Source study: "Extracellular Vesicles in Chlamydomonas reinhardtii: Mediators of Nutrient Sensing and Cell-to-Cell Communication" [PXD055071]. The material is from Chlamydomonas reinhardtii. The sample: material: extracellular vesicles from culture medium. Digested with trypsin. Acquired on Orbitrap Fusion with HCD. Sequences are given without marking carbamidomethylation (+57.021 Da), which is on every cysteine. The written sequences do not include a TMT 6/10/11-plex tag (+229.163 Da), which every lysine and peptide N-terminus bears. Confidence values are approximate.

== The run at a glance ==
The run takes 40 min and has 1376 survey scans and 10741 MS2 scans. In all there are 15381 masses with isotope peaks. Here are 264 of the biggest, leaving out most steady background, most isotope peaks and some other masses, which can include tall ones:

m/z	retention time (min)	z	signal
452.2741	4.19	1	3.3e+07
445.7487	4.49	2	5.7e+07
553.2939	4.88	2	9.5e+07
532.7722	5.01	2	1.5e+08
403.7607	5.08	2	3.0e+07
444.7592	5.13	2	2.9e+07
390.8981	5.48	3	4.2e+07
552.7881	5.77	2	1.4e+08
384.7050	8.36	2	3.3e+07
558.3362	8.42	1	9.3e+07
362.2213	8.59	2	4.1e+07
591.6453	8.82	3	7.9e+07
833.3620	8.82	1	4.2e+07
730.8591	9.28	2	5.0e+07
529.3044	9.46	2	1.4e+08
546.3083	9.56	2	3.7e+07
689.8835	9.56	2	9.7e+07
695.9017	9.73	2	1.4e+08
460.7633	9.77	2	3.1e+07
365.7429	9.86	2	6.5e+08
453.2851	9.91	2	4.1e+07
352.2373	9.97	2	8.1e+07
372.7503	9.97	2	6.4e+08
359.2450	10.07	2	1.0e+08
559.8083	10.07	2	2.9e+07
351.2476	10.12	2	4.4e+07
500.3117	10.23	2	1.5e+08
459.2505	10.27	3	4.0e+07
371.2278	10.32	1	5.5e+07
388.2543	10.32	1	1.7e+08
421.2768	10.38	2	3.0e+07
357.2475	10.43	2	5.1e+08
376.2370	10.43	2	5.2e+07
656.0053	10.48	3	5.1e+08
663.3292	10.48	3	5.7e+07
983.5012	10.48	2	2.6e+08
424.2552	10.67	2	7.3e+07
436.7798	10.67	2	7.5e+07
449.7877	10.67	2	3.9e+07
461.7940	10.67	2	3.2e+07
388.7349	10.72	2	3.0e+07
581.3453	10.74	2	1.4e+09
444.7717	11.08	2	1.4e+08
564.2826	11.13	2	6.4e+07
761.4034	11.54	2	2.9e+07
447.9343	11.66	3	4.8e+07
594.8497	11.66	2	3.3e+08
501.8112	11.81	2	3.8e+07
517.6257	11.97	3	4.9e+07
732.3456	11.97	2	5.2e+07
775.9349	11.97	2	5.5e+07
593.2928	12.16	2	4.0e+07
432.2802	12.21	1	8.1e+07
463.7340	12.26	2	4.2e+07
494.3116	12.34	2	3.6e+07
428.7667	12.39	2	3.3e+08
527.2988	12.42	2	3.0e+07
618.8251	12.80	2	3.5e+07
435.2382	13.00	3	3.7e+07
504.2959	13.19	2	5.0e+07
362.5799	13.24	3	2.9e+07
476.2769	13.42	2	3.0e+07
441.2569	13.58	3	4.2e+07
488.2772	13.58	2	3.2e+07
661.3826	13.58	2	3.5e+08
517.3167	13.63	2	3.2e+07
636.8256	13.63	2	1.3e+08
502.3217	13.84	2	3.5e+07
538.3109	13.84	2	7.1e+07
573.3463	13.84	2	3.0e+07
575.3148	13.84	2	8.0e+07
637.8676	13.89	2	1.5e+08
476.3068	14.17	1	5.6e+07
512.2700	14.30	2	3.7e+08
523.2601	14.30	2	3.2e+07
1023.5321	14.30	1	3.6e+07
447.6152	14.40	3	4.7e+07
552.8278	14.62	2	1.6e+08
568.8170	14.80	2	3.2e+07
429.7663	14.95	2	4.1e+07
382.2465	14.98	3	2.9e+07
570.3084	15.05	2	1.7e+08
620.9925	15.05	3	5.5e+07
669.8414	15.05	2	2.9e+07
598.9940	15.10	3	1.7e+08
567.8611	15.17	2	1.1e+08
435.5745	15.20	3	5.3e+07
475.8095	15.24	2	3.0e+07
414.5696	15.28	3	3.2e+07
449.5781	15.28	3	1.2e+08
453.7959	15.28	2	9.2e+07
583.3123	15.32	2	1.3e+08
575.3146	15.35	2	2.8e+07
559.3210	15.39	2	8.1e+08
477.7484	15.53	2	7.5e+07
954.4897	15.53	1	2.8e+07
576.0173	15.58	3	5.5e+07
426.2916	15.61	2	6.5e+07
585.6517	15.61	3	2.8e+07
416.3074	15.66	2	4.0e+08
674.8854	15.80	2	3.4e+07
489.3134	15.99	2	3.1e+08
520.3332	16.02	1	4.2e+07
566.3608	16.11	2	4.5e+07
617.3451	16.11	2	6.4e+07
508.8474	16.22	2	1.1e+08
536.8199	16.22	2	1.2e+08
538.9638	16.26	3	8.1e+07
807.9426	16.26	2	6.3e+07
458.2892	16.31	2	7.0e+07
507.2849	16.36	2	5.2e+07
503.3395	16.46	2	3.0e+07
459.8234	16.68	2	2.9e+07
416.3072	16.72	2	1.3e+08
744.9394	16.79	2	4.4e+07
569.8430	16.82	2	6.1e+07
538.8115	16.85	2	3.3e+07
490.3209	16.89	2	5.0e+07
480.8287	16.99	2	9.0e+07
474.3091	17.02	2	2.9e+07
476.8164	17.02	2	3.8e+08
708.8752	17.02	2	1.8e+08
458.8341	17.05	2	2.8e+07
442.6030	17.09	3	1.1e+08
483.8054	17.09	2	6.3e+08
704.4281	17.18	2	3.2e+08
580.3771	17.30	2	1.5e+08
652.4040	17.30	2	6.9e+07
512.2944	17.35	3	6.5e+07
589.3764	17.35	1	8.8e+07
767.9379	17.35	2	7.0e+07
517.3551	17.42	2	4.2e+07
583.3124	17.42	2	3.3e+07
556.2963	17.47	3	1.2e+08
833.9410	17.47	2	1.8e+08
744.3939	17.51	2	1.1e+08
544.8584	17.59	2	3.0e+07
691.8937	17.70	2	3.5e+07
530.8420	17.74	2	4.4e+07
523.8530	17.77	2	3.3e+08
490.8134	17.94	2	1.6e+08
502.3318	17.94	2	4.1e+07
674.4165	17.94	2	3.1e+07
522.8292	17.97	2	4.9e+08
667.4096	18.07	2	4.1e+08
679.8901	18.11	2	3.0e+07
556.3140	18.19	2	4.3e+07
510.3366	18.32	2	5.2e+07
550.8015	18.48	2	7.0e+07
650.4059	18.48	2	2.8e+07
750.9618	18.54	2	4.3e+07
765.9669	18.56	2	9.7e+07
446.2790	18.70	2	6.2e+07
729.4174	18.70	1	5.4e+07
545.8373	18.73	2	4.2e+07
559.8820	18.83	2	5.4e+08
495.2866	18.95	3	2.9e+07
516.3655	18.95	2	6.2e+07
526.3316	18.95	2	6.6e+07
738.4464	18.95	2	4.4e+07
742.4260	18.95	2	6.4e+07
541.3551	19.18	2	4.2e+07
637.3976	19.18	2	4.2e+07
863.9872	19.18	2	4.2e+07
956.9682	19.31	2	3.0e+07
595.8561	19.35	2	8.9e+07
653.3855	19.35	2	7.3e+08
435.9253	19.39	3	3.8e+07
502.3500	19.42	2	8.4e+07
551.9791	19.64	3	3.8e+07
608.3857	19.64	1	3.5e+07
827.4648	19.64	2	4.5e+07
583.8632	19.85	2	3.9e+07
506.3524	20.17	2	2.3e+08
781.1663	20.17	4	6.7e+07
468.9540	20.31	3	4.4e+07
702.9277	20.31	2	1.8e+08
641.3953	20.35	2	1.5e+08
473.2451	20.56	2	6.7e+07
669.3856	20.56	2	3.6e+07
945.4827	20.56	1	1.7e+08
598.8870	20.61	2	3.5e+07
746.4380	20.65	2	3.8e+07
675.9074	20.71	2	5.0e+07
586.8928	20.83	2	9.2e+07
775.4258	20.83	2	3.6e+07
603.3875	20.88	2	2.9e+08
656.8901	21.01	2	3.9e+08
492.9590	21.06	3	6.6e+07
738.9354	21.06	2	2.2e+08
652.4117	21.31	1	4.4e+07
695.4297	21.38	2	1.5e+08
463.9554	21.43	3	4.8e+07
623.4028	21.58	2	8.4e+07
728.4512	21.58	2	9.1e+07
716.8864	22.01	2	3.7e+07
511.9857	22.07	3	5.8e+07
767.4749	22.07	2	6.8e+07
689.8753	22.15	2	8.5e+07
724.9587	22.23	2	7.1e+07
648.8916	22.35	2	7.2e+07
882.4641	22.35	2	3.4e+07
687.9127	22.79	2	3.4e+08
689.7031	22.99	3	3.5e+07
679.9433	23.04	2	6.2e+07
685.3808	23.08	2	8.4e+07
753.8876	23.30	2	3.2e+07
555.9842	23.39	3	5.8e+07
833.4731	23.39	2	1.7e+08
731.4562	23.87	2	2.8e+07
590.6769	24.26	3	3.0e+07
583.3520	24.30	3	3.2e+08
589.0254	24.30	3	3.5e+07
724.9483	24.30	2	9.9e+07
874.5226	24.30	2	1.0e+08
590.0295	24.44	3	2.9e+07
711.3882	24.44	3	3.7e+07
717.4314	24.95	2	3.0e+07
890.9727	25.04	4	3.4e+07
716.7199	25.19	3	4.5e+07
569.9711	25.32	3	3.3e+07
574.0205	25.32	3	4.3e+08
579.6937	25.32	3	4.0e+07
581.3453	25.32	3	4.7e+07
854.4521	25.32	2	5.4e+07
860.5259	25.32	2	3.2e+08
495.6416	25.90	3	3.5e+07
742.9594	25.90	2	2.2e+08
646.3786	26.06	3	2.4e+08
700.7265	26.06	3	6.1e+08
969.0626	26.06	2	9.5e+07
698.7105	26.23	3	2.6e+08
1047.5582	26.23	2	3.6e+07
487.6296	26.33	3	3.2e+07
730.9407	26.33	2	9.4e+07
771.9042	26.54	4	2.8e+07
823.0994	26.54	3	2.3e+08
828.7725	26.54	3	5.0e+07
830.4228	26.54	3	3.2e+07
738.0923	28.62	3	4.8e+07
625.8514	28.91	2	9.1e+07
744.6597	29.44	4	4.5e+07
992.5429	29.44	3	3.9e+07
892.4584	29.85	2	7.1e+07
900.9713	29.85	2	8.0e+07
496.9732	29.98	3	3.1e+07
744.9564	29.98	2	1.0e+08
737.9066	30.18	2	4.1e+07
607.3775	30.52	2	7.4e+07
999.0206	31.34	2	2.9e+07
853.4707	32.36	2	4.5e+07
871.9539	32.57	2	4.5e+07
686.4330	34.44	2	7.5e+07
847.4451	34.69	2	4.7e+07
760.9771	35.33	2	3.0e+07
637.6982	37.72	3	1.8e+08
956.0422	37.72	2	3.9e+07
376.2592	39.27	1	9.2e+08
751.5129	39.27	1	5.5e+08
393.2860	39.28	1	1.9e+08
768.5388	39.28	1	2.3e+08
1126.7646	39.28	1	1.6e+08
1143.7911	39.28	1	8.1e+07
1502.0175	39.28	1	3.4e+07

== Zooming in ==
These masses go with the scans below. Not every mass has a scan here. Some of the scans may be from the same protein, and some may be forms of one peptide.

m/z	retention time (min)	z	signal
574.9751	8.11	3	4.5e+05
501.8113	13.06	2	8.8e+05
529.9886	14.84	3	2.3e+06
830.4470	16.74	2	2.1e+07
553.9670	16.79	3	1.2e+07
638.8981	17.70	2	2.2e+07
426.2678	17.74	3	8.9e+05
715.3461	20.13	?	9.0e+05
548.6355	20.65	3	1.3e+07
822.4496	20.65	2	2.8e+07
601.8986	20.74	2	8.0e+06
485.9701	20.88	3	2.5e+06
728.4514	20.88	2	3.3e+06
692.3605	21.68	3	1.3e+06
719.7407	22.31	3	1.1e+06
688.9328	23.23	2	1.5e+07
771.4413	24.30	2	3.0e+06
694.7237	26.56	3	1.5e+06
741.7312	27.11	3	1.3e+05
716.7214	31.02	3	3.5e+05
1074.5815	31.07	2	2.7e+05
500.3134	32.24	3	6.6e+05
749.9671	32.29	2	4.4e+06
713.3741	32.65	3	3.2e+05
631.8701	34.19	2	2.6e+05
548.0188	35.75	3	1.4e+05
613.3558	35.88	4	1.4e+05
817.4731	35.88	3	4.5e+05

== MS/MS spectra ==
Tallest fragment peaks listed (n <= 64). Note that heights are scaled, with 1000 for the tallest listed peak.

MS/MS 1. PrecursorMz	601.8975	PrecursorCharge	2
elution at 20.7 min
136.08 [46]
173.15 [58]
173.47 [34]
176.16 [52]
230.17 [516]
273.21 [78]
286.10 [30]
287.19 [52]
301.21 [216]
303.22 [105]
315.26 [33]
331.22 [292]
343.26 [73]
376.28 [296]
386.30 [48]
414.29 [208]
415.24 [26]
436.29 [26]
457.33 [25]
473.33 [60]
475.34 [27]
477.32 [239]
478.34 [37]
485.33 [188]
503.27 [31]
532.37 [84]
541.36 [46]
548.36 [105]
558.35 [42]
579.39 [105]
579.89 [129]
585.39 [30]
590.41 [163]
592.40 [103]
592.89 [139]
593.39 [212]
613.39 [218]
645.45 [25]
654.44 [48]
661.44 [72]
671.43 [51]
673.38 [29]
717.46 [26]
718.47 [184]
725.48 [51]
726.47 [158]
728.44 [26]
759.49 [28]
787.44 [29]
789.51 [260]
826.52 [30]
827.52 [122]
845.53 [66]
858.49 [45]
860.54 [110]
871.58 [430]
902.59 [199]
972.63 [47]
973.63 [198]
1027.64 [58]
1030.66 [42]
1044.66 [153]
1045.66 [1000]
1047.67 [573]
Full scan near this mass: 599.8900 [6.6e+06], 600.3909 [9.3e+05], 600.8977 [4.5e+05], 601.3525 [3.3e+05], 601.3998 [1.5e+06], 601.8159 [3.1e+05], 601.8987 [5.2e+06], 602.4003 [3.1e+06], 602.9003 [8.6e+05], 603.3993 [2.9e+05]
Candidate peptides:
1) ALAQLTK (90%)
Protein: Small ribosomal subunit protein uS2c (rps2, A0A218N8X3)
Fragment matches:
230.17 intact tag
273.21 a1
301.21 b1
376.28 y1
386.30 a2
414.29 b2
457.33 a3
477.32 y2
485.33 b3
585.39 a4
590.41 y3
592.89 parent-H2O++
593.39 parent-NH3++
613.39 b4
718.47 y4
726.47 b5
789.51 y5
827.52 b6
902.59 y6

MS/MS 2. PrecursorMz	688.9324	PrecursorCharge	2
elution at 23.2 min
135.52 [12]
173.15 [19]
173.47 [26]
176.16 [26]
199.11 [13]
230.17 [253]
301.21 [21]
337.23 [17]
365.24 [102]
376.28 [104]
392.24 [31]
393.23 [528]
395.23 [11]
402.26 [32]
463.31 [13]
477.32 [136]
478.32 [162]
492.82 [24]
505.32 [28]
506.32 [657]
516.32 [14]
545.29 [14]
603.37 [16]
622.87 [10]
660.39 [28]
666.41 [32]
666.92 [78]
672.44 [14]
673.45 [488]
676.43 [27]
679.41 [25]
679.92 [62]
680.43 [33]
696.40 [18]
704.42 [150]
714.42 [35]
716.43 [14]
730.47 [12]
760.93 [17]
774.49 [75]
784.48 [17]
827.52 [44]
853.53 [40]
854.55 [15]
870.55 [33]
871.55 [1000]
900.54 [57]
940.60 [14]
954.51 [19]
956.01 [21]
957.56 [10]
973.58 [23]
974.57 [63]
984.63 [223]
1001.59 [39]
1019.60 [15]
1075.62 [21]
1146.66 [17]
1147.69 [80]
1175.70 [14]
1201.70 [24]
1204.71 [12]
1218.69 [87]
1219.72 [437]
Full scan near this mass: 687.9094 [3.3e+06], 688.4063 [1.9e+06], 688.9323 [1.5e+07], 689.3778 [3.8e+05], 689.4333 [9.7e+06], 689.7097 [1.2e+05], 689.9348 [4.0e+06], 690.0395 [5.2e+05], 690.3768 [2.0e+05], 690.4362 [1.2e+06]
Candidate peptides:
1) YLPTPVTK (99%)
Protein: Small ribosomal subunit protein uS2c (rps2, A0A218N8X3)
Fragment matches:
199.11 internal PT
230.17 intact tag
337.23 y4++
365.24 a1
376.28 y1
393.23 b1
395.23 internal PTPV
477.32 y2
478.32 a2
492.82 y7++
506.32 b2
603.37 b3
673.45 y4
676.43 a4
704.42 b4
774.49 y5
871.55 y6
900.54 b6
984.63 y7
1001.59 b7

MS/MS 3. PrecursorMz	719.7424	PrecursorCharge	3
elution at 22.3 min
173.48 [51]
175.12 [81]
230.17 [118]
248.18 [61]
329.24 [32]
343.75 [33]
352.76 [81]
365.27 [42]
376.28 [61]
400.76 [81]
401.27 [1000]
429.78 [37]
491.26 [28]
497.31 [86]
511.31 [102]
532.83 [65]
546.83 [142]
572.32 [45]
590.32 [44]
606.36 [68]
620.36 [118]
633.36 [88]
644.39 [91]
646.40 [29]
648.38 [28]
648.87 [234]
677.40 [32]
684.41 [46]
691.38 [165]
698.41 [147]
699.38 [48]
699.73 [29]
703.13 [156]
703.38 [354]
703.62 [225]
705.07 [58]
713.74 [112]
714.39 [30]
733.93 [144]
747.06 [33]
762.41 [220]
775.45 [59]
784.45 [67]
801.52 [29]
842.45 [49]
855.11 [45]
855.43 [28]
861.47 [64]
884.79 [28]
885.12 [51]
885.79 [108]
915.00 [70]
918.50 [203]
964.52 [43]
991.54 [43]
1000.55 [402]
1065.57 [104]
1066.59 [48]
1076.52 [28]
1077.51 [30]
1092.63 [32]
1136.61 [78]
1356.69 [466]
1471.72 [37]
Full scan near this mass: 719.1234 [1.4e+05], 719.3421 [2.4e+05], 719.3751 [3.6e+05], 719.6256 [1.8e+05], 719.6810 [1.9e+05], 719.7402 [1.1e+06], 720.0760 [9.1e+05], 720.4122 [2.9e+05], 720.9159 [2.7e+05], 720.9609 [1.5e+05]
Candidate peptides:
1) VKN[+0.9840]GYAFGVATVSTQR (99%)
Protein: Small ribosomal subunit protein uS2c (rps2, A0A218N8X3)
Fragment matches:
175.12 y1
230.17 intact tag
329.24 b1
343.75 b2++
401.27 b3++
429.78 b4++
491.26 y4
511.31 b5++
546.83 b6++
572.32 y5-H2O
590.32 y5
620.36 b7++
648.87 b8++
691.38 y6
698.41 b9++
713.74 parent-H2O+++
733.93 b10++
762.41 y7
775.45 b11-H2O++
784.45 b11++
801.52 b3
861.47 y8
915.00 y15++
918.50 y9
1065.57 y10
1092.63 b6
1136.61 y11
1356.69 y13
1471.72 y14

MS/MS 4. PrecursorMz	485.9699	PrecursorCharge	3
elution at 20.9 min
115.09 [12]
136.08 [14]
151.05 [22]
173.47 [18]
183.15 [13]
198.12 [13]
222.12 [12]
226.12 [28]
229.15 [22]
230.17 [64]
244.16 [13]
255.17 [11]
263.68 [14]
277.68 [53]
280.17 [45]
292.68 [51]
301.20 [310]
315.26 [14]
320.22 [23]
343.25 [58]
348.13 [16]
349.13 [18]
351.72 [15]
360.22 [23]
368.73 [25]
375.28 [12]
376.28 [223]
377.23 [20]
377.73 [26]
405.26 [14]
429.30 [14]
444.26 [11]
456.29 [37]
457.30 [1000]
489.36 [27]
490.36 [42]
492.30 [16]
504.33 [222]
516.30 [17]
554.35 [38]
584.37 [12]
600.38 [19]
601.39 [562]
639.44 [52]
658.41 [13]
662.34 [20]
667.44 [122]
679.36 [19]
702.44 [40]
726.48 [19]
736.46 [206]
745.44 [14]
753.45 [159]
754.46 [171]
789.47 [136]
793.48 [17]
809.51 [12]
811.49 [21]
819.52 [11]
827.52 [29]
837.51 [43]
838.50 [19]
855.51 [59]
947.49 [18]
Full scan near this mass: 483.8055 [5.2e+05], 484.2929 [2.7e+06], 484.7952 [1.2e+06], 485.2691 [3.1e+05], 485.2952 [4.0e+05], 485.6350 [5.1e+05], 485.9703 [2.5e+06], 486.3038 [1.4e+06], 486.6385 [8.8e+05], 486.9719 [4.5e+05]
Candidate peptides:
1) LNPLSTPQK (99%)
Protein: Small ribosomal subunit protein uS2c (rps2, A0A218N8X3)
Fragment matches:
198.12 internal PQ-CO
226.12 internal PQ
230.17 intact tag
244.16 y2-NH3++
292.68 y3-NH3++
301.20 y3++
315.26 a1
343.25 b1
351.72 y4++
376.28 y1
429.30 a2
457.30 b2
504.33 y2
554.35 b3
601.39 y3
639.44 a4
667.44 b4
702.44 y4
736.46 b5-H2O
754.46 b5
789.47 y5
827.52 a6
837.51 b6-H2O
855.51 b6

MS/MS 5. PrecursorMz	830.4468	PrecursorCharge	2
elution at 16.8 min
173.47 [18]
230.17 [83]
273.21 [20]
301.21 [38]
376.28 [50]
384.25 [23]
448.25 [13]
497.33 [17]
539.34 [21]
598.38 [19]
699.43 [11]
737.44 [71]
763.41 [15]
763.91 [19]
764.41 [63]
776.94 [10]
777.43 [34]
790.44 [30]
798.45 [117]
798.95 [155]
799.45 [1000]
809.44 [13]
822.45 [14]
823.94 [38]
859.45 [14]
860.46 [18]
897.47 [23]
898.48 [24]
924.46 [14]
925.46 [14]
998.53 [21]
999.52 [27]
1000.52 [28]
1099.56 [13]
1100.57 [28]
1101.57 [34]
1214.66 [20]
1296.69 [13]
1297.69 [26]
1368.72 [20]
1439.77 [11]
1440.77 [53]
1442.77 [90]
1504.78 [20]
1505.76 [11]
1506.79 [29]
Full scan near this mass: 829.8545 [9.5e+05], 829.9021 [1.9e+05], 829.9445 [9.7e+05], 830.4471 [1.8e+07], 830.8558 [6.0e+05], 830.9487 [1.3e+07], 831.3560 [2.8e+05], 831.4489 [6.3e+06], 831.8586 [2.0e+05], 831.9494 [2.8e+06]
Candidate peptides:
1) AM[+15.9949]LTTCPTYK (90%)
Protein: Uncharacterized protein (CHLRE_11g467721v5, A0A2K3D7U0)
Fragment matches:
230.17 intact tag
273.21 a1
301.21 b1
376.28 y1
384.25 b2-CH4SO
448.25 b2
497.33 b3-CH4SO
539.34 y2
598.38 b4-CH4SO
699.43 b5-CH4SO
737.44 y4
798.45 parent-CH4SO++
798.95 parent-CH4SO++ 13C
859.45 b6-CH4SO
897.47 y5
898.48 y5 13C
998.53 y6
1099.56 y7

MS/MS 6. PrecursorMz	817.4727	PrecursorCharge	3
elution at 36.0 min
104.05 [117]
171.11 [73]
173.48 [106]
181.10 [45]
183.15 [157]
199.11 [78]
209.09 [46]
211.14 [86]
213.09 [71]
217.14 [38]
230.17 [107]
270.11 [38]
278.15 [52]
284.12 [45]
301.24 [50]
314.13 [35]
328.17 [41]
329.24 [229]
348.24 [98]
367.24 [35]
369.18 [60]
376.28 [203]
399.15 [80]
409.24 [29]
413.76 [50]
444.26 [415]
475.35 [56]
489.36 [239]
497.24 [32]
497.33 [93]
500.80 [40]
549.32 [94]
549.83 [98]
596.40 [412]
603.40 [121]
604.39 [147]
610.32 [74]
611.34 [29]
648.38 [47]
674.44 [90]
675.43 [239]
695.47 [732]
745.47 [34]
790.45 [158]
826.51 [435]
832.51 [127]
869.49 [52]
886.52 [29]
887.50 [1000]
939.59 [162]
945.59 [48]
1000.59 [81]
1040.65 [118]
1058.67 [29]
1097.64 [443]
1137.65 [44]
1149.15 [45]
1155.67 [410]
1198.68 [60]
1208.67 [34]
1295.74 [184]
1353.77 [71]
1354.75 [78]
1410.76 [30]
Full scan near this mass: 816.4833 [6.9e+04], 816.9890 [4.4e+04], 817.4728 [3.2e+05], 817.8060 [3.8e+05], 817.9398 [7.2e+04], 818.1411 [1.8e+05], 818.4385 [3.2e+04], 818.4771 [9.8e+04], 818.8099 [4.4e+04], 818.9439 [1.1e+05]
Candidate peptides:
1) VPAVVMLTDPTPLPDADLK (99%)
Protein: VWFA domain-containing protein (CHLRE_09g401900v5, A0A2K3DCR6)
Fragment matches:
104.05 immonium M
171.11 internal AV
181.10 internal PT-H2O
183.15 internal PL-CO
199.11 internal PT
211.14 internal PL
213.09 internal DP
230.17 intact tag
284.12 internal PDA
301.24 a1
314.13 internal TDP
329.24 b1
367.24 internal PAVV
376.28 y1
399.15 internal PDAD
409.24 internal PTPL
444.26 y6++
489.36 y2
497.33 b3
500.80 y7++
549.32 y8++
549.83 y8++ 13C
596.40 b4
604.39 y3
648.38 y10++
675.43 y4
695.47 b5
790.45 y5
826.51 b6
869.49 y6-H2O
887.50 y6
939.59 b7
1000.59 y7
1040.65 b8
1097.64 y8
1137.65 b9-H2O
1155.67 b9
1198.68 y9
1295.74 y10
1353.77 b11
1410.76 y11

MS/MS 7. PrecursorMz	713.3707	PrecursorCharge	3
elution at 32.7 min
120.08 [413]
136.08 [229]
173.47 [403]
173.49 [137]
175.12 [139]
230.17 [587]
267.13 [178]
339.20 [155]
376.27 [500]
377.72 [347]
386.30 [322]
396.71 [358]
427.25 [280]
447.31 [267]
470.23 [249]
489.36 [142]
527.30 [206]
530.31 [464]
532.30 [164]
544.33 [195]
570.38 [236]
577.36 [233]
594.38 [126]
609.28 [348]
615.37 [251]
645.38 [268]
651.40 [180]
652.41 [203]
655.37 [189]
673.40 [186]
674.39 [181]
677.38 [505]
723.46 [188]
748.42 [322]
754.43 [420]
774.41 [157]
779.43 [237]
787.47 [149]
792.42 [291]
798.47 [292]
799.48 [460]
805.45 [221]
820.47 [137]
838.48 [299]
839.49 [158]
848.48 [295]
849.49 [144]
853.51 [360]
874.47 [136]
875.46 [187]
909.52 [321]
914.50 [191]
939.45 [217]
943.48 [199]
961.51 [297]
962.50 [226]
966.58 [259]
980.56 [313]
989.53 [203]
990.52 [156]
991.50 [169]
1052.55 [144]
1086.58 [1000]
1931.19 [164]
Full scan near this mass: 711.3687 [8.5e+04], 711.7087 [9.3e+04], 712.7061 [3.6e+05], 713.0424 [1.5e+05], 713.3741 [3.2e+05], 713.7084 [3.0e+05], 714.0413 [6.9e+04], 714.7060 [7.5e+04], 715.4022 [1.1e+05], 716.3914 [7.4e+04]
Candidate peptides:
1) SQSLM[+15.9949]M[+15.9949]LPSDLALLSDR (99%)
Protein: Cytochrome c peroxidase, mitochondrial (CHLRE_09g401886v5, A0A2K3DF40)
Fragment matches:
175.12 y1
230.17 intact tag
427.25 b2-H2O
532.30 b3
645.38 b4
674.39 y6
774.41 b5-H2O
787.47 y7
792.42 b5
875.46 b6-CH4SO
939.45 b6
989.53 y9
1086.58 y10

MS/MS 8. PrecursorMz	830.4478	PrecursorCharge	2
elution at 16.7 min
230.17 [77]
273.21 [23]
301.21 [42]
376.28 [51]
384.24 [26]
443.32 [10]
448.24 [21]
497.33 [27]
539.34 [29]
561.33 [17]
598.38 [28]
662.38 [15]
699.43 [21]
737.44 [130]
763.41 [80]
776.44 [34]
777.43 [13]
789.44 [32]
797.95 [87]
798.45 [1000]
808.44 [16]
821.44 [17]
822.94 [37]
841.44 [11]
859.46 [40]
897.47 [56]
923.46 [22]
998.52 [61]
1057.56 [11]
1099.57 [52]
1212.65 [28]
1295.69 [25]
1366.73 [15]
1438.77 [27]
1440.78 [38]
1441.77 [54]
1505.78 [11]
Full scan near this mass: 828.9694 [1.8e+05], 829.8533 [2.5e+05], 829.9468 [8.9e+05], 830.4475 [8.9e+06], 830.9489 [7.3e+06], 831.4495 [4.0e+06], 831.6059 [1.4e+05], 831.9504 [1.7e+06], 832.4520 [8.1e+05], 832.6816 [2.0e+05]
The same precursor as scan 5 and at about the same time. Shared peaks include scan 5's b1, b2, y1, y2, y4, y5, y6 and y7.
Candidate peptides:
1) AM[+15.9949]LTTCPTYK (99%)
Protein: Uncharacterized protein (CHLRE_11g467721v5, A0A2K3D7U0)
Fragment matches:
230.17 intact tag
273.21 a1
301.21 b1
376.28 y1
384.24 b2-CH4SO
448.24 b2
497.33 b3-CH4SO
539.34 y2
561.33 b3
598.38 b4-CH4SO
662.38 b4
699.43 b5-CH4SO
737.44 y4
798.45 parent-CH4SO++
821.44 parent-H2O++
859.46 b6-CH4SO
897.47 y5
923.46 b6
998.52 y6
1057.56 b8-CH4SO
1099.57 y7
1212.65 y8
1295.69 y9-CH4SO

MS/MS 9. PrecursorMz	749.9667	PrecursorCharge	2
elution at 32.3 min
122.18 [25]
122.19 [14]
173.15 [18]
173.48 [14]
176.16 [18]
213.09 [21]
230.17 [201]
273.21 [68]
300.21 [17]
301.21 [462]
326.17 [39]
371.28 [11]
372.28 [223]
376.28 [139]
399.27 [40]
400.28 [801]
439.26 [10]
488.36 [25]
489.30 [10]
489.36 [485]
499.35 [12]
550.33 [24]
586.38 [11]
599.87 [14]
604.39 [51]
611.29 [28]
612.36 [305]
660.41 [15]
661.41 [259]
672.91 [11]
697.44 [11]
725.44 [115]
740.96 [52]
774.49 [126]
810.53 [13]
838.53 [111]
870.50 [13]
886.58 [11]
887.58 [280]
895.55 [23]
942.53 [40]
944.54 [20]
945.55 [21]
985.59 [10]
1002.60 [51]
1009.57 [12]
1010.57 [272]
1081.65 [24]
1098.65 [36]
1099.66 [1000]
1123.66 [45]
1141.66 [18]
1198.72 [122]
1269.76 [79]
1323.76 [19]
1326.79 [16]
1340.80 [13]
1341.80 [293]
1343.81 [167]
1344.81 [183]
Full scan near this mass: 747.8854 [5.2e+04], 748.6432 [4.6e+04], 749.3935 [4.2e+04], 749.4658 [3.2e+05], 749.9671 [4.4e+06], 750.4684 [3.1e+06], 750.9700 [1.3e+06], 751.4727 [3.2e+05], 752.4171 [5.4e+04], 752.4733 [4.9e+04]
Candidate peptides:
1) AVPDLIGDLK (99%)
Protein: VWFA domain-containing protein (CHLRE_09g401900v5, A0A2K3DCR6)
Fragment matches:
213.09 internal PD
230.17 intact tag
273.21 a1
301.21 b1
326.17 internal PDL
372.28 a2
376.28 y1
400.28 b2
439.26 internal PDLI
489.36 y2
550.33 y8++
586.38 y3-H2O
599.87 y9++
604.39 y3
612.36 b4
661.41 y4
697.44 a5
725.44 b5
740.96 parent-H2O++
774.49 y5
810.53 a6
838.53 b6
887.58 y6
895.55 b7
985.59 y7-NH3
1002.60 y7
1010.57 b8
1081.65 y8-H2O
1099.66 y8
1123.66 b9
1198.72 y9

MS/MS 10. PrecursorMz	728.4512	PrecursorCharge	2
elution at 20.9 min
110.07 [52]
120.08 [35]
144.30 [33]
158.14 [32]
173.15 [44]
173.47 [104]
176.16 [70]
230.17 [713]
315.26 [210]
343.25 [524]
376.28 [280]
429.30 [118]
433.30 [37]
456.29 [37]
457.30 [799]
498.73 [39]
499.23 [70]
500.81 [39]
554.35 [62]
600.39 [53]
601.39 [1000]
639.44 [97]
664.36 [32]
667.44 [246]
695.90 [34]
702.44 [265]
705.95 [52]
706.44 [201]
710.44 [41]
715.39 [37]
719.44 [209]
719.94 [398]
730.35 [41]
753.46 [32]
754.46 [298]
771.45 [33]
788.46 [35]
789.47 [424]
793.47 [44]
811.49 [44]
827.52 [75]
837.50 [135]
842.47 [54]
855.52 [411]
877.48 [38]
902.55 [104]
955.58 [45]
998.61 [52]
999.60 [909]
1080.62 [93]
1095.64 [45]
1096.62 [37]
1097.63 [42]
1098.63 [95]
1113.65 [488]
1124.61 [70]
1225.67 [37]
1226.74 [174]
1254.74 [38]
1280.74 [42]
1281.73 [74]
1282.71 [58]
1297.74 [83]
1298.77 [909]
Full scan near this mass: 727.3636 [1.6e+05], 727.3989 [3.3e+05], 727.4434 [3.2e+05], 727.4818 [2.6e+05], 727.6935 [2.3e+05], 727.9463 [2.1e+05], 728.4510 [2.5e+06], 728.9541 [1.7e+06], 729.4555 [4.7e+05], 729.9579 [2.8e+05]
The same neutral mass as scan 4, in a different charge state and at about the same time. Recurring here: that scan's b3, b4, b5, b6, y1, y3, y4 and y5.
Candidate peptides:
1) LNPLSTPQK (99%)
Protein: Small ribosomal subunit protein uS2c (rps2, A0A218N8X3)
Fragment matches:
230.17 intact tag
315.26 a1
343.25 b1
376.28 y1
429.30 a2
457.30 b2
554.35 b3
601.39 y3
639.44 a4
667.44 b4
702.44 y4
719.44 parent-H2O++
719.94 parent-NH3++
754.46 b5
789.47 y5
827.52 a6
837.50 b6-H2O
855.52 b6
902.55 y6
999.60 y7
1080.62 b8
1095.64 y8-H2O
1096.62 y8-NH3
1097.63 y8-NH3 13C
1113.65 y8

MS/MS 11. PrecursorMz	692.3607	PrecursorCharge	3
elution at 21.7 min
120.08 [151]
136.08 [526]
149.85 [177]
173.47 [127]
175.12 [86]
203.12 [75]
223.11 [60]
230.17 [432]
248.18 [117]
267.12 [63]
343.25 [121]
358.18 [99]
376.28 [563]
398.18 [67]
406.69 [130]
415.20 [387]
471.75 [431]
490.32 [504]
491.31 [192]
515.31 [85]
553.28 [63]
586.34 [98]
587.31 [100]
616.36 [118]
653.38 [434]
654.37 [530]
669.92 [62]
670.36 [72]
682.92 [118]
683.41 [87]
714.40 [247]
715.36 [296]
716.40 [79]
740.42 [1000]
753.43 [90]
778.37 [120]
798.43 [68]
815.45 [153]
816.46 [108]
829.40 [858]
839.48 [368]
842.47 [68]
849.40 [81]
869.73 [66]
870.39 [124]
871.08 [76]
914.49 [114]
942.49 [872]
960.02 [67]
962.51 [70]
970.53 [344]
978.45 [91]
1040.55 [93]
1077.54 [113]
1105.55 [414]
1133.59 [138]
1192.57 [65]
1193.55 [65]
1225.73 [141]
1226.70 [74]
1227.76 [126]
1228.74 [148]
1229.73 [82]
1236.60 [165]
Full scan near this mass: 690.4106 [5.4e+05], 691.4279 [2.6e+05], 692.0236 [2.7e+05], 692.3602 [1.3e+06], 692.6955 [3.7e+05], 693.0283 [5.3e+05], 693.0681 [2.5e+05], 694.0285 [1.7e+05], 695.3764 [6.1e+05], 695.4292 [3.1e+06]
Candidate peptides:
1) QDNQNLYMVSYNK (99%)
Protein: Small ribosomal subunit protein uS2c (rps2, A0A218N8X3)
Fragment matches:
136.08 immonium Y
230.17 intact tag
376.28 y1
490.32 y2
587.31 b3
653.38 y3
715.36 b4
740.42 y4
829.40 b5
839.48 y5
914.49 a6
942.49 b6
970.53 y6
1105.55 b7
1133.59 y7
1236.60 b8

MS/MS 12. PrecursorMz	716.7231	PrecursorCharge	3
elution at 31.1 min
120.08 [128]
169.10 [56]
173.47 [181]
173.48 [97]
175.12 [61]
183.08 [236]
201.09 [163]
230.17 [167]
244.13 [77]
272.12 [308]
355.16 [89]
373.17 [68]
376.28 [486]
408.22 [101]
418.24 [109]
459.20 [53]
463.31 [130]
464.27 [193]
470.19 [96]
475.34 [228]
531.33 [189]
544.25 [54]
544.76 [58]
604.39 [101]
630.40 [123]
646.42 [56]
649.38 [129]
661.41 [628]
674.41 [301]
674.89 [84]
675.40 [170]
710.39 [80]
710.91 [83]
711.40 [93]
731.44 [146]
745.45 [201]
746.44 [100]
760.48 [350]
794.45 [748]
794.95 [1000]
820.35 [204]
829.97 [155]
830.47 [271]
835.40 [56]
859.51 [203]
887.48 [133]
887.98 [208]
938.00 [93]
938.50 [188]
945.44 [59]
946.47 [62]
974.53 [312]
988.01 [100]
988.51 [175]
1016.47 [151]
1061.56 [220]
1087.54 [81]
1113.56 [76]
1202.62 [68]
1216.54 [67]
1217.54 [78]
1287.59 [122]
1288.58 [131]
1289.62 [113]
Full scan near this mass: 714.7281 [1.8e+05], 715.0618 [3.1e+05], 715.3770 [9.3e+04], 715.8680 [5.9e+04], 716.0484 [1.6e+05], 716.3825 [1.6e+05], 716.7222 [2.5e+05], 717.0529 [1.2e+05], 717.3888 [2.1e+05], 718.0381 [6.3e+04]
Candidate peptides:
1) SFPIANSDIDQTVIAATR (99%)
Protein: WSC domain-containing protein (CHLRE_17g705250v5, A0A2K3CP85)
Fragment matches:
120.08 immonium F
175.12 y1
230.17 intact tag
244.13 internal AAT
418.24 y4
464.27 b2
531.33 y5
630.40 y6
646.42 a4
674.41 b4
731.44 y7
745.45 b5
859.51 y8
974.53 y9
1061.56 b8
1202.62 y11

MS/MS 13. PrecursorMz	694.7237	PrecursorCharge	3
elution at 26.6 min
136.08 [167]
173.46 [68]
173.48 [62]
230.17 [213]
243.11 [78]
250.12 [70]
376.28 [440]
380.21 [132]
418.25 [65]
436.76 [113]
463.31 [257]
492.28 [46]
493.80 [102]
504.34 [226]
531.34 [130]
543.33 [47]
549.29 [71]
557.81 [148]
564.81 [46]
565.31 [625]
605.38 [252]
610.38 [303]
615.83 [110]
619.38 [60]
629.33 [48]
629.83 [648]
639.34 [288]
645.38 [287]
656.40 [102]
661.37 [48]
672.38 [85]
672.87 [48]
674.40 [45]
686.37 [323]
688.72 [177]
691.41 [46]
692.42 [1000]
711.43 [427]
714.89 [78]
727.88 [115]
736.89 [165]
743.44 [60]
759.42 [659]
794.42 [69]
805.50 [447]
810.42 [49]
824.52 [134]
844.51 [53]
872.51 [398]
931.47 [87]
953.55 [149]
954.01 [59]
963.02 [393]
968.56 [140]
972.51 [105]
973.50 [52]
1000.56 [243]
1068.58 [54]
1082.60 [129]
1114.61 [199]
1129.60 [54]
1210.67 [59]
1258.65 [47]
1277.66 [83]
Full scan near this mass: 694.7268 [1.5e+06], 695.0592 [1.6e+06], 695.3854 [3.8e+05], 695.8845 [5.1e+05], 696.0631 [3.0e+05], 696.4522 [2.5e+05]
Candidate peptides:
1) TSINNLQNYISTQK (99%)
Protein: Small ribosomal subunit protein uS2c (rps2, A0A218N8X3)
Fragment matches:
136.08 immonium Y
230.17 intact tag
243.11 internal QN
376.28 y1
418.25 b2
504.34 y2
531.34 b3
605.38 y3
645.38 b4
674.40 y4-H2O
688.72 parent-H2O+++
692.42 y4
759.42 b5
805.50 y5
844.51 a6
872.51 b6
968.56 y6
1000.56 b7
1082.60 y7
1114.61 b8
1210.67 y8
1277.66 b9

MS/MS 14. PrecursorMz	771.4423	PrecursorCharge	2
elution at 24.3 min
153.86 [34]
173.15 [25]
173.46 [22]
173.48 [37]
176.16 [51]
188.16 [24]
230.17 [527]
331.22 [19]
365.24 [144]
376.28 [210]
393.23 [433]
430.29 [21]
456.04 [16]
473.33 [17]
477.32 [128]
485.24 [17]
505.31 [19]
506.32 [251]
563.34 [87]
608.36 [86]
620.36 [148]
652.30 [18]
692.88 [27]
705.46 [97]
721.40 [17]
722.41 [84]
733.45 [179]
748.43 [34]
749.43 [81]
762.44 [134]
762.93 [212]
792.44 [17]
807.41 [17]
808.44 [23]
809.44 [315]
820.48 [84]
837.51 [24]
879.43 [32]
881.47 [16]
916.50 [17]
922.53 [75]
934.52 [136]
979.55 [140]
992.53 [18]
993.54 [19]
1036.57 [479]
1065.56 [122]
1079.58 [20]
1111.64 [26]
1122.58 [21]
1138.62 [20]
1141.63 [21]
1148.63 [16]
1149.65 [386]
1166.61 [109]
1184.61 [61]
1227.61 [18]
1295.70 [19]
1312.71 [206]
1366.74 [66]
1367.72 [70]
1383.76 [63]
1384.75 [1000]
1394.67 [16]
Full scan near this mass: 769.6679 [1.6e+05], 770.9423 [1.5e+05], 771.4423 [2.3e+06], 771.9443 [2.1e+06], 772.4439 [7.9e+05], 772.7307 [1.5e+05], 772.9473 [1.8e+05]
Candidate peptides:
1) YLGGISNMTK (99%)
Protein: Small ribosomal subunit protein uS2c (rps2, A0A218N8X3)
Fragment matches:
230.17 intact tag
365.24 a1
376.28 y1
393.23 b1
477.32 y2
506.32 b2
563.34 b3
608.36 y3
620.36 b4
722.41 y4
733.45 b5
762.44 parent-H2O++
762.93 parent-NH3++
809.44 y5
820.48 b6
922.53 y6
934.52 b7
979.55 y7
1036.57 y8
1065.56 b8
1138.62 a9
1149.65 y9
1166.61 b9

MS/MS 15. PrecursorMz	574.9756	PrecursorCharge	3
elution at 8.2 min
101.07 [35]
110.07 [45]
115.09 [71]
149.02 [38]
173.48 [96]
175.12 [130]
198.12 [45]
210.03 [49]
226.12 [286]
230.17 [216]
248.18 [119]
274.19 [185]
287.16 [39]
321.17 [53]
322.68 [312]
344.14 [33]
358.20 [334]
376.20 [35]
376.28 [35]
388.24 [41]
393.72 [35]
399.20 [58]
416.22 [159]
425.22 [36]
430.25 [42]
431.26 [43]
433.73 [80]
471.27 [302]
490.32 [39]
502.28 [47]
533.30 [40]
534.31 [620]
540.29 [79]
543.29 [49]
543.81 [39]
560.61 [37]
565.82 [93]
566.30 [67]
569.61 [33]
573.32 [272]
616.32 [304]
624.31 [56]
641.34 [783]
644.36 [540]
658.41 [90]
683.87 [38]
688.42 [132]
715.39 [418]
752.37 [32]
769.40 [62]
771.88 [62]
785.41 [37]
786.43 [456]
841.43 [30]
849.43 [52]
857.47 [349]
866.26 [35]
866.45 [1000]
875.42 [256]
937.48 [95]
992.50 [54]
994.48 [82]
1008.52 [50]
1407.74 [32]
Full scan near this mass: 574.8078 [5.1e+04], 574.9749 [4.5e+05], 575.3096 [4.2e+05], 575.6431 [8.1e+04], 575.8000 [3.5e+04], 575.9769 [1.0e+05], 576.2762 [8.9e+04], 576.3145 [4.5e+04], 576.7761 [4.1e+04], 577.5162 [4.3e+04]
Candidate peptides:
1) SAGGAAAAAPQPQPSGR (99%)
Protein: Uncharacterized protein (CHLRE_12g532050v5, A0A2K3D4W4)
Fragment matches:
101.07 immonium Q
175.12 y1
198.12 internal PQ-CO
226.12 internal PQ
230.17 intact tag
321.17 y6++
376.20 y7-H2O++
388.24 b2
399.20 y4-NH3
416.22 y4
425.22 y8-NH3++
433.73 y8++
502.28 b4
540.29 y11++
573.32 b5
624.31 y6-NH3
641.34 y6
644.36 b6
715.39 b7
752.37 y7-NH3
769.40 y7
786.43 b8
849.43 y8-NH3
857.47 b9
866.45 y8
937.48 y9
1008.52 y10

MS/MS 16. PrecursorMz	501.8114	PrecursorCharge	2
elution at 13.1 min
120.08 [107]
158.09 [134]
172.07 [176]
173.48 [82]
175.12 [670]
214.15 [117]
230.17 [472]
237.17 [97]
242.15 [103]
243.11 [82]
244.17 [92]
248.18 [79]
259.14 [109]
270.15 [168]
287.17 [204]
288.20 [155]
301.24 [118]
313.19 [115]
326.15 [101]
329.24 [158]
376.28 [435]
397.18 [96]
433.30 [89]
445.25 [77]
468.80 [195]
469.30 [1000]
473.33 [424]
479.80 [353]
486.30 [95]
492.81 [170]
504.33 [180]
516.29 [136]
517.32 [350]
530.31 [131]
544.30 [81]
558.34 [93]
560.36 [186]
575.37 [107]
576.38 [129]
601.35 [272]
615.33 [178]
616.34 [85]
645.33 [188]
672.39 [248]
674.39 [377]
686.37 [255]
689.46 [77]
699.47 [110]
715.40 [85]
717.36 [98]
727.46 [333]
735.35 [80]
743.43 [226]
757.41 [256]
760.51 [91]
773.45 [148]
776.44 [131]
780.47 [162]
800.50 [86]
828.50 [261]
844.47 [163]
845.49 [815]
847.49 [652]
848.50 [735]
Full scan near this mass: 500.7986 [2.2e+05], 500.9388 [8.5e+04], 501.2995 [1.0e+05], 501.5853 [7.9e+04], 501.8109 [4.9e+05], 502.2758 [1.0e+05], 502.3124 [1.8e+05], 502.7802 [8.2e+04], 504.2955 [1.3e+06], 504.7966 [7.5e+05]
Candidate peptides: unidentified

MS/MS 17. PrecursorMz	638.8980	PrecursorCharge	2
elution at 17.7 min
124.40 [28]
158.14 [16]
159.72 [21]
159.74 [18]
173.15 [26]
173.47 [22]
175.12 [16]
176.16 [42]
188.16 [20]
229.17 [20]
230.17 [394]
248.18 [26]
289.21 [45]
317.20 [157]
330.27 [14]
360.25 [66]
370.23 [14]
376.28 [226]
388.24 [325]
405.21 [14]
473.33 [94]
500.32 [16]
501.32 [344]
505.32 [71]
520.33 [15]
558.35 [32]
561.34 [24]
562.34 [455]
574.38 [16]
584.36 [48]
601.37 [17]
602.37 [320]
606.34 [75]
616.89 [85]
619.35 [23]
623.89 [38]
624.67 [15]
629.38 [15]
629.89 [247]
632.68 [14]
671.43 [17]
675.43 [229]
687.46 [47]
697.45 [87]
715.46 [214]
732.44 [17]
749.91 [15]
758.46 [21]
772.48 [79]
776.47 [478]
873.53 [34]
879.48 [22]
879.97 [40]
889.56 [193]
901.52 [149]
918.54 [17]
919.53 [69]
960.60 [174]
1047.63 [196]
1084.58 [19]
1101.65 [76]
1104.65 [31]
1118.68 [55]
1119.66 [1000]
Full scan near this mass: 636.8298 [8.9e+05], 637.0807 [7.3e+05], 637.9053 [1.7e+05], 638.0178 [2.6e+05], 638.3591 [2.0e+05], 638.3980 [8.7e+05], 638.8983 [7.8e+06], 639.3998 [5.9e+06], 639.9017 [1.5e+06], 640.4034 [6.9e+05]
Candidate peptides:
1) SAITIGEK (99%)
Protein: Small ribosomal subunit protein uS2c (rps2, A0A218N8X3)
Fragment matches:
230.17 intact tag
289.21 a1
317.20 b1
360.25 a2
370.23 b2-H2O
376.28 y1
388.24 b2
473.33 a3
501.32 b3
505.32 y2
562.34 y3
574.38 a4
584.36 b4-H2O
602.37 b4
629.89 parent-H2O++
675.43 y4
687.46 a5
697.45 b5-H2O
715.46 b5
758.46 y5-H2O
772.48 b6
776.47 y5
873.53 a7
889.56 y6
901.52 b7
960.60 y7

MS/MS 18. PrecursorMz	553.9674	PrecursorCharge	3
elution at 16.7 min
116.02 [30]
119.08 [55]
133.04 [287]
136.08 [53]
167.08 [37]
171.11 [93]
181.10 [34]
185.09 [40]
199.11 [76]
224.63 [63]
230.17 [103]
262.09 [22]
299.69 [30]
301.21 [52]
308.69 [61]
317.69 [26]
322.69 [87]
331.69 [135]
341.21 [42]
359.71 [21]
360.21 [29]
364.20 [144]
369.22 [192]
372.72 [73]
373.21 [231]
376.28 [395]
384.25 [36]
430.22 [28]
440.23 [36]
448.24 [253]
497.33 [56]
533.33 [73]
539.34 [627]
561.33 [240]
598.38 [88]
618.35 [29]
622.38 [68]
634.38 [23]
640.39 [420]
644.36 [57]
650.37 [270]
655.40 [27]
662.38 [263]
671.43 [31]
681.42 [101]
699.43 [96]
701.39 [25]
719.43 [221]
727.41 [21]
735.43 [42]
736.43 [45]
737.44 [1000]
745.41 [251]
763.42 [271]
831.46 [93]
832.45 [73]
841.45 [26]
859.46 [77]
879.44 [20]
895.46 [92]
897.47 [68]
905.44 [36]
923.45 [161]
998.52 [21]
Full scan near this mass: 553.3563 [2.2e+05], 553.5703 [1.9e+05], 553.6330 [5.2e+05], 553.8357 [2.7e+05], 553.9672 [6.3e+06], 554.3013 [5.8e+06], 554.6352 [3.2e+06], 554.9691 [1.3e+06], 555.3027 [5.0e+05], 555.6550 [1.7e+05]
The same neutral mass as scan 8, in a different charge state and at about the same time. Recurring here: scan 8's b3, b4, b6, y1, y2, y4, y5 and y6.
Candidate peptides:
1) AM[+15.9949]LTTCPTYK (99%)
Protein: Uncharacterized protein (CHLRE_11g467721v5, A0A2K3D7U0)
Fragment matches:
133.04 immonium C(cam)
136.08 immonium Y
171.11 internal PT-CO
181.10 internal PT-H2O
199.11 internal PT
230.17 intact tag
262.09 internal TC
301.21 b1
360.21 y4-H2O++
369.22 y4++
376.28 y1
384.25 b2-CH4SO
440.23 y5-H2O++
448.24 b2
497.33 b3-CH4SO
533.33 a3
539.34 y2
561.33 b3
598.38 b4-CH4SO
622.38 y3-H2O
634.38 a4
640.39 y3
644.36 b4-H2O
662.38 b4
699.43 b5-CH4SO
719.43 y4-H2O
735.43 a5
737.44 y4
745.41 b5-H2O
763.42 b5
859.46 b6-CH4SO
895.46 a6
897.47 y5
905.44 b6-H2O
923.45 b6
998.52 y6

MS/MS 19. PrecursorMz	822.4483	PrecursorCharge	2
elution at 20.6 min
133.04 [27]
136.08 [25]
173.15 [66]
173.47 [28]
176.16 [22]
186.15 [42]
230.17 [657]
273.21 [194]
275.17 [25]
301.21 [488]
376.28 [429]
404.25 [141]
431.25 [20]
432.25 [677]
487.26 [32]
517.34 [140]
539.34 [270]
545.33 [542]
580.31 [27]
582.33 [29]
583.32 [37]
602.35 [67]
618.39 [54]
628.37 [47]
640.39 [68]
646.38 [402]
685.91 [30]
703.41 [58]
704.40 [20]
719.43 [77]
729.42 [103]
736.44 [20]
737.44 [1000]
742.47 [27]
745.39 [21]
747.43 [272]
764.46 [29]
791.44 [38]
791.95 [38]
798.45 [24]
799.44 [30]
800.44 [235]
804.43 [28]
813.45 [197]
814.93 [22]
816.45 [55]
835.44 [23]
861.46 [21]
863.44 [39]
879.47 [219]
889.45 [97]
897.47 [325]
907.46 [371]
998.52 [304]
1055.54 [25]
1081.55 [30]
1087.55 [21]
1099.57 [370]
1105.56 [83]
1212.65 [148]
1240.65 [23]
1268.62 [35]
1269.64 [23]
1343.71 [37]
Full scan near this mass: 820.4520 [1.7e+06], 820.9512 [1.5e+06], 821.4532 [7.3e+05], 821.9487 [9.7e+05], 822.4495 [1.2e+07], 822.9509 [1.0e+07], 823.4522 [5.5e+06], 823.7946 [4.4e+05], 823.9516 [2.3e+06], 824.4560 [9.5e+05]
Compared with scan 5, this peptide measures about 16.00 Da lighter. Shared peaks include scan 5's b1, y1, y2, y4, y5, y6 and y7. Shifted by that mass: that scan's b2 to 432.25.
Candidate peptides:
1) AMLTTCPTYK (99%)
Protein: Uncharacterized protein (CHLRE_11g467721v5, A0A2K3D7U0)
Fragment matches:
133.04 immonium C(cam)
136.08 immonium Y
230.17 intact tag
273.21 a1
301.21 b1
376.28 y1
404.25 a2
432.25 b2
517.34 a3
539.34 y2
545.33 b3
618.39 a4
628.37 b4-H2O
640.39 y3
646.38 b4
719.43 y4-H2O
729.42 b5-H2O
737.44 y4
747.43 b5
813.45 parent-H2O++
879.47 y5-H2O
889.45 b6-H2O
897.47 y5
907.46 b6
998.52 y6
1081.55 y7-H2O
1087.55 b8-H2O
1099.57 y7
1105.56 b8
1212.65 y8
1268.62 b9

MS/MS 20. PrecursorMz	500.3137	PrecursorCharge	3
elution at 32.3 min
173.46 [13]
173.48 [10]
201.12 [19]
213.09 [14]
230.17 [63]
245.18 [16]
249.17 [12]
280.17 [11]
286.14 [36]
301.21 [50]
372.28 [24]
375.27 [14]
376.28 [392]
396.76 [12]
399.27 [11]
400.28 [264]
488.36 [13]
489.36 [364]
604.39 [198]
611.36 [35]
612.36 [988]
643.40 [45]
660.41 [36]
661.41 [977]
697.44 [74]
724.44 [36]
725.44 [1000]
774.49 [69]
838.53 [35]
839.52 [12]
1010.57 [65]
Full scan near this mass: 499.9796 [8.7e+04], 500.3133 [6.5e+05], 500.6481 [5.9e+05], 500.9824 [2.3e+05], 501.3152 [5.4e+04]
The same neutral mass as scan 9, in a different charge state and at about the same time. The peaks in common include that scan's b5, b6, b8, y1, y2, y3, y4 and y5.
Candidate peptides:
1) AVPDLIGDLK (99%)
Protein: VWFA domain-containing protein (CHLRE_09g401900v5, A0A2K3DCR6)
Fragment matches:
213.09 internal PD
230.17 intact tag
245.18 y2++
286.14 internal IGD
301.21 b1
372.28 a2
376.28 y1
400.28 b2
489.36 y2
604.39 y3
612.36 b4
643.40 y4-H2O
661.41 y4
697.44 a5
725.44 b5
774.49 y5
838.53 b6
1010.57 b8

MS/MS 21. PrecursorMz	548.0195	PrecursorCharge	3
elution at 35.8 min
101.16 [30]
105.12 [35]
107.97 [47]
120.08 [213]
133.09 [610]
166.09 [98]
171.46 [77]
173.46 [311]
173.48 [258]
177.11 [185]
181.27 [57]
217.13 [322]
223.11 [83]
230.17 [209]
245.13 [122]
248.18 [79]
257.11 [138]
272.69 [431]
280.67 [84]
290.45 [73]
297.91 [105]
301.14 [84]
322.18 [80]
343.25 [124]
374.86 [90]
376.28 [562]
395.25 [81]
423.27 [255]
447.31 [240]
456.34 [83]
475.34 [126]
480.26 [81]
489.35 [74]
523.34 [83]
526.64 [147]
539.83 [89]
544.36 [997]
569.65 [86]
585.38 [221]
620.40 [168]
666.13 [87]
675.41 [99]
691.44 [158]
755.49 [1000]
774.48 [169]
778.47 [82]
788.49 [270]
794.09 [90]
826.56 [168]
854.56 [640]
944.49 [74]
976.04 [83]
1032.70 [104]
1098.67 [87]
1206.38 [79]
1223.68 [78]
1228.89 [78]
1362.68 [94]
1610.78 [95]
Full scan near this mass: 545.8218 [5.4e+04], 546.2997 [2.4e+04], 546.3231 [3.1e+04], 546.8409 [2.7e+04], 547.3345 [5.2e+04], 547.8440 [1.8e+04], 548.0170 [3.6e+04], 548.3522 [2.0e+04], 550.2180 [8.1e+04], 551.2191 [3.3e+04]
Candidate peptides:
1) LLELGVPFPAK (99%)
Protein: Cytochrome c peroxidase, mitochondrial (CHLRE_09g401886v5, A0A2K3DF40)
Fragment matches:
120.08 immonium F
217.13 internal PF-CO
230.17 intact tag
245.13 internal PF
272.69 y3++
343.25 b1
376.28 y1
447.31 y2
456.34 b2
544.36 y3
585.38 b3
691.44 y4
755.49 b5
788.49 y5
826.56 a6
854.56 b6
1098.67 b8

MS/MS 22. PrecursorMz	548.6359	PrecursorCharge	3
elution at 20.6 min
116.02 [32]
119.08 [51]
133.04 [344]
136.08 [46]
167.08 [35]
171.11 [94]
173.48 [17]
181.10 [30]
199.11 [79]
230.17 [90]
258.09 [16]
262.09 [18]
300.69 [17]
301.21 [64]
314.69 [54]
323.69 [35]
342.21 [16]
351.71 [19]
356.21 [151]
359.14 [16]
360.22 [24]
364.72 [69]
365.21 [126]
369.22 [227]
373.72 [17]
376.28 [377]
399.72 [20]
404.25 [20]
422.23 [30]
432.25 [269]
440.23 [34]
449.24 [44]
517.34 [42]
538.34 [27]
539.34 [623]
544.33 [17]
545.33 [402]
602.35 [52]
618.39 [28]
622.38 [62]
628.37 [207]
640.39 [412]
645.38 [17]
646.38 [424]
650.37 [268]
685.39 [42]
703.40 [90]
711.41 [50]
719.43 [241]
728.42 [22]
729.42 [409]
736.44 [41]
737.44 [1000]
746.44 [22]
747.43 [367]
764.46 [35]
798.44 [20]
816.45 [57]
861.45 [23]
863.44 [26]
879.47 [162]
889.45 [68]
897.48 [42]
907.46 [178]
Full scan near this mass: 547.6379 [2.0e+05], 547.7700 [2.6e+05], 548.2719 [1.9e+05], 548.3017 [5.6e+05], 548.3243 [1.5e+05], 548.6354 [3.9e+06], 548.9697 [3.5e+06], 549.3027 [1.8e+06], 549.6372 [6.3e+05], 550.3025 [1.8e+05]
Same neutral mass as scan 19, in a different charge state and at about the same time. Recurring here: scan 19's b4, b5, b6, y1, y2, y3, y4 and y5.
Candidate peptides:
1) AMLTTCPTYK (99%)
Protein: Uncharacterized protein (CHLRE_11g467721v5, A0A2K3D7U0)
Fragment matches:
133.04 immonium C(cam)
136.08 immonium Y
171.11 internal PT-CO
181.10 internal PT-H2O
199.11 internal PT
230.17 intact tag
258.09 internal CP
262.09 internal TC
301.21 b1
359.14 internal TCP
360.22 y4-H2O++
369.22 y4++
376.28 y1
404.25 a2
432.25 b2
440.23 y5-H2O++
449.24 y5++
517.34 a3
539.34 y2
545.33 b3
618.39 a4
622.38 y3-H2O
628.37 b4-H2O
640.39 y3
646.38 b4
719.43 y4-H2O
729.42 b5-H2O
737.44 y4
747.43 b5
879.47 y5-H2O
889.45 b6-H2O
897.48 y5
907.46 b6

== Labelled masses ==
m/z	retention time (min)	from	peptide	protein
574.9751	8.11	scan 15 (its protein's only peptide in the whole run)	SAGGAAAAAPQPQPSGR	Uncharacterized protein (A0A2K3D4W4) (rests on one peptide)
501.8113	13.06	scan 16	unlabelled	-
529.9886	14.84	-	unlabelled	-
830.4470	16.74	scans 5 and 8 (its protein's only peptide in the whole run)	AM[+15.9949]LTTCPTYK	Uncharacterized protein (A0A2K3D7U0) (rests on one peptide)
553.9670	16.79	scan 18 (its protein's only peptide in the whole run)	AM[+15.9949]LTTCPTYK	Uncharacterized protein (A0A2K3D7U0) (rests on one peptide)
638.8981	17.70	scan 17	SAITIGEK	rps2
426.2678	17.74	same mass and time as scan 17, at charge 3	SAITIGEK	rps2
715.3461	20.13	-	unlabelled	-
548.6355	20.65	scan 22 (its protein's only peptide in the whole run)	AMLTTCPTYK	Uncharacterized protein (A0A2K3D7U0) (rests on one peptide)
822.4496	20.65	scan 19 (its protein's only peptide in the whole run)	AMLTTCPTYK	Uncharacterized protein (A0A2K3D7U0) (rests on one peptide)
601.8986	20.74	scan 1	ALAQLTK	rps2
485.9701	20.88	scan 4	LNPLSTPQK	rps2
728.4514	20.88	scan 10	LNPLSTPQK	rps2
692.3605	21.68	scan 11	QDNQNLYMVSYNK	rps2
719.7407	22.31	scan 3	VKN[+0.9840]GYAFGVATVSTQR	rps2
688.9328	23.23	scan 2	YLPTPVTK	rps2
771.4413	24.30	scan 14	YLGGISNMTK	rps2
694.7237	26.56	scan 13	TSINNLQNYISTQK	rps2
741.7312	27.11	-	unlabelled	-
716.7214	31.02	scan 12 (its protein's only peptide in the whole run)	SFPIANSDIDQTVIAATR	WSC domain-containing protein (A0A2K3CP85) (rests on one peptide)
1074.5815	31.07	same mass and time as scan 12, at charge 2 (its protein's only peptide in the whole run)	SFPIANSDIDQTVIAATR	WSC domain-containing protein (A0A2K3CP85) (rests on one peptide)
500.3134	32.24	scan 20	AVPDLIGDLK	VWFA domain-containing protein (A0A2K3DCR6)
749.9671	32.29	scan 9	AVPDLIGDLK	VWFA domain-containing protein (A0A2K3DCR6)
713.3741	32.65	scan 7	SQSLM[+15.9949]M[+15.9949]LPSDLALLSDR	Cytochrome c peroxidase, mitochondrial (A0A2K3DF40)
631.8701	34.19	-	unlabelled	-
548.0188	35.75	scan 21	LLELGVPFPAK	Cytochrome c peroxidase, mitochondrial (A0A2K3DF40)
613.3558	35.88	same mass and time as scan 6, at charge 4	VPAVVMLTDPTPLPDADLK	VWFA domain-containing protein (A0A2K3DCR6)
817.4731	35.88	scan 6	VPAVVMLTDPTPLPDADLK	VWFA domain-containing protein (A0A2K3DCR6)

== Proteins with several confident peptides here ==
- Scans 1, 2, 3, 4, 10, 11, 13, 14 and 17: 8 peptides of Small ribosomal subunit protein uS2c (rps2, A0A218N8X3). These scans cover residues 143-150, 158-173, 299-307, 376-382, 595-607, 673-686, 756-763 and 813-822 of its 910 residues.
- Scans 6, 9 and 20: 2 peptides of VWFA domain-containing protein (CHLRE_09g401900v5, A0A2K3DCR6). These scans cover residues 516-534 and 634-643 of its 1276 residues.
- Scans 7 and 21: 2 peptides of Cytochrome c peroxidase, mitochondrial (CHLRE_09g401886v5, A0A2K3DF40). These scans cover residues 317-333 and 360-370 of its 372 residues.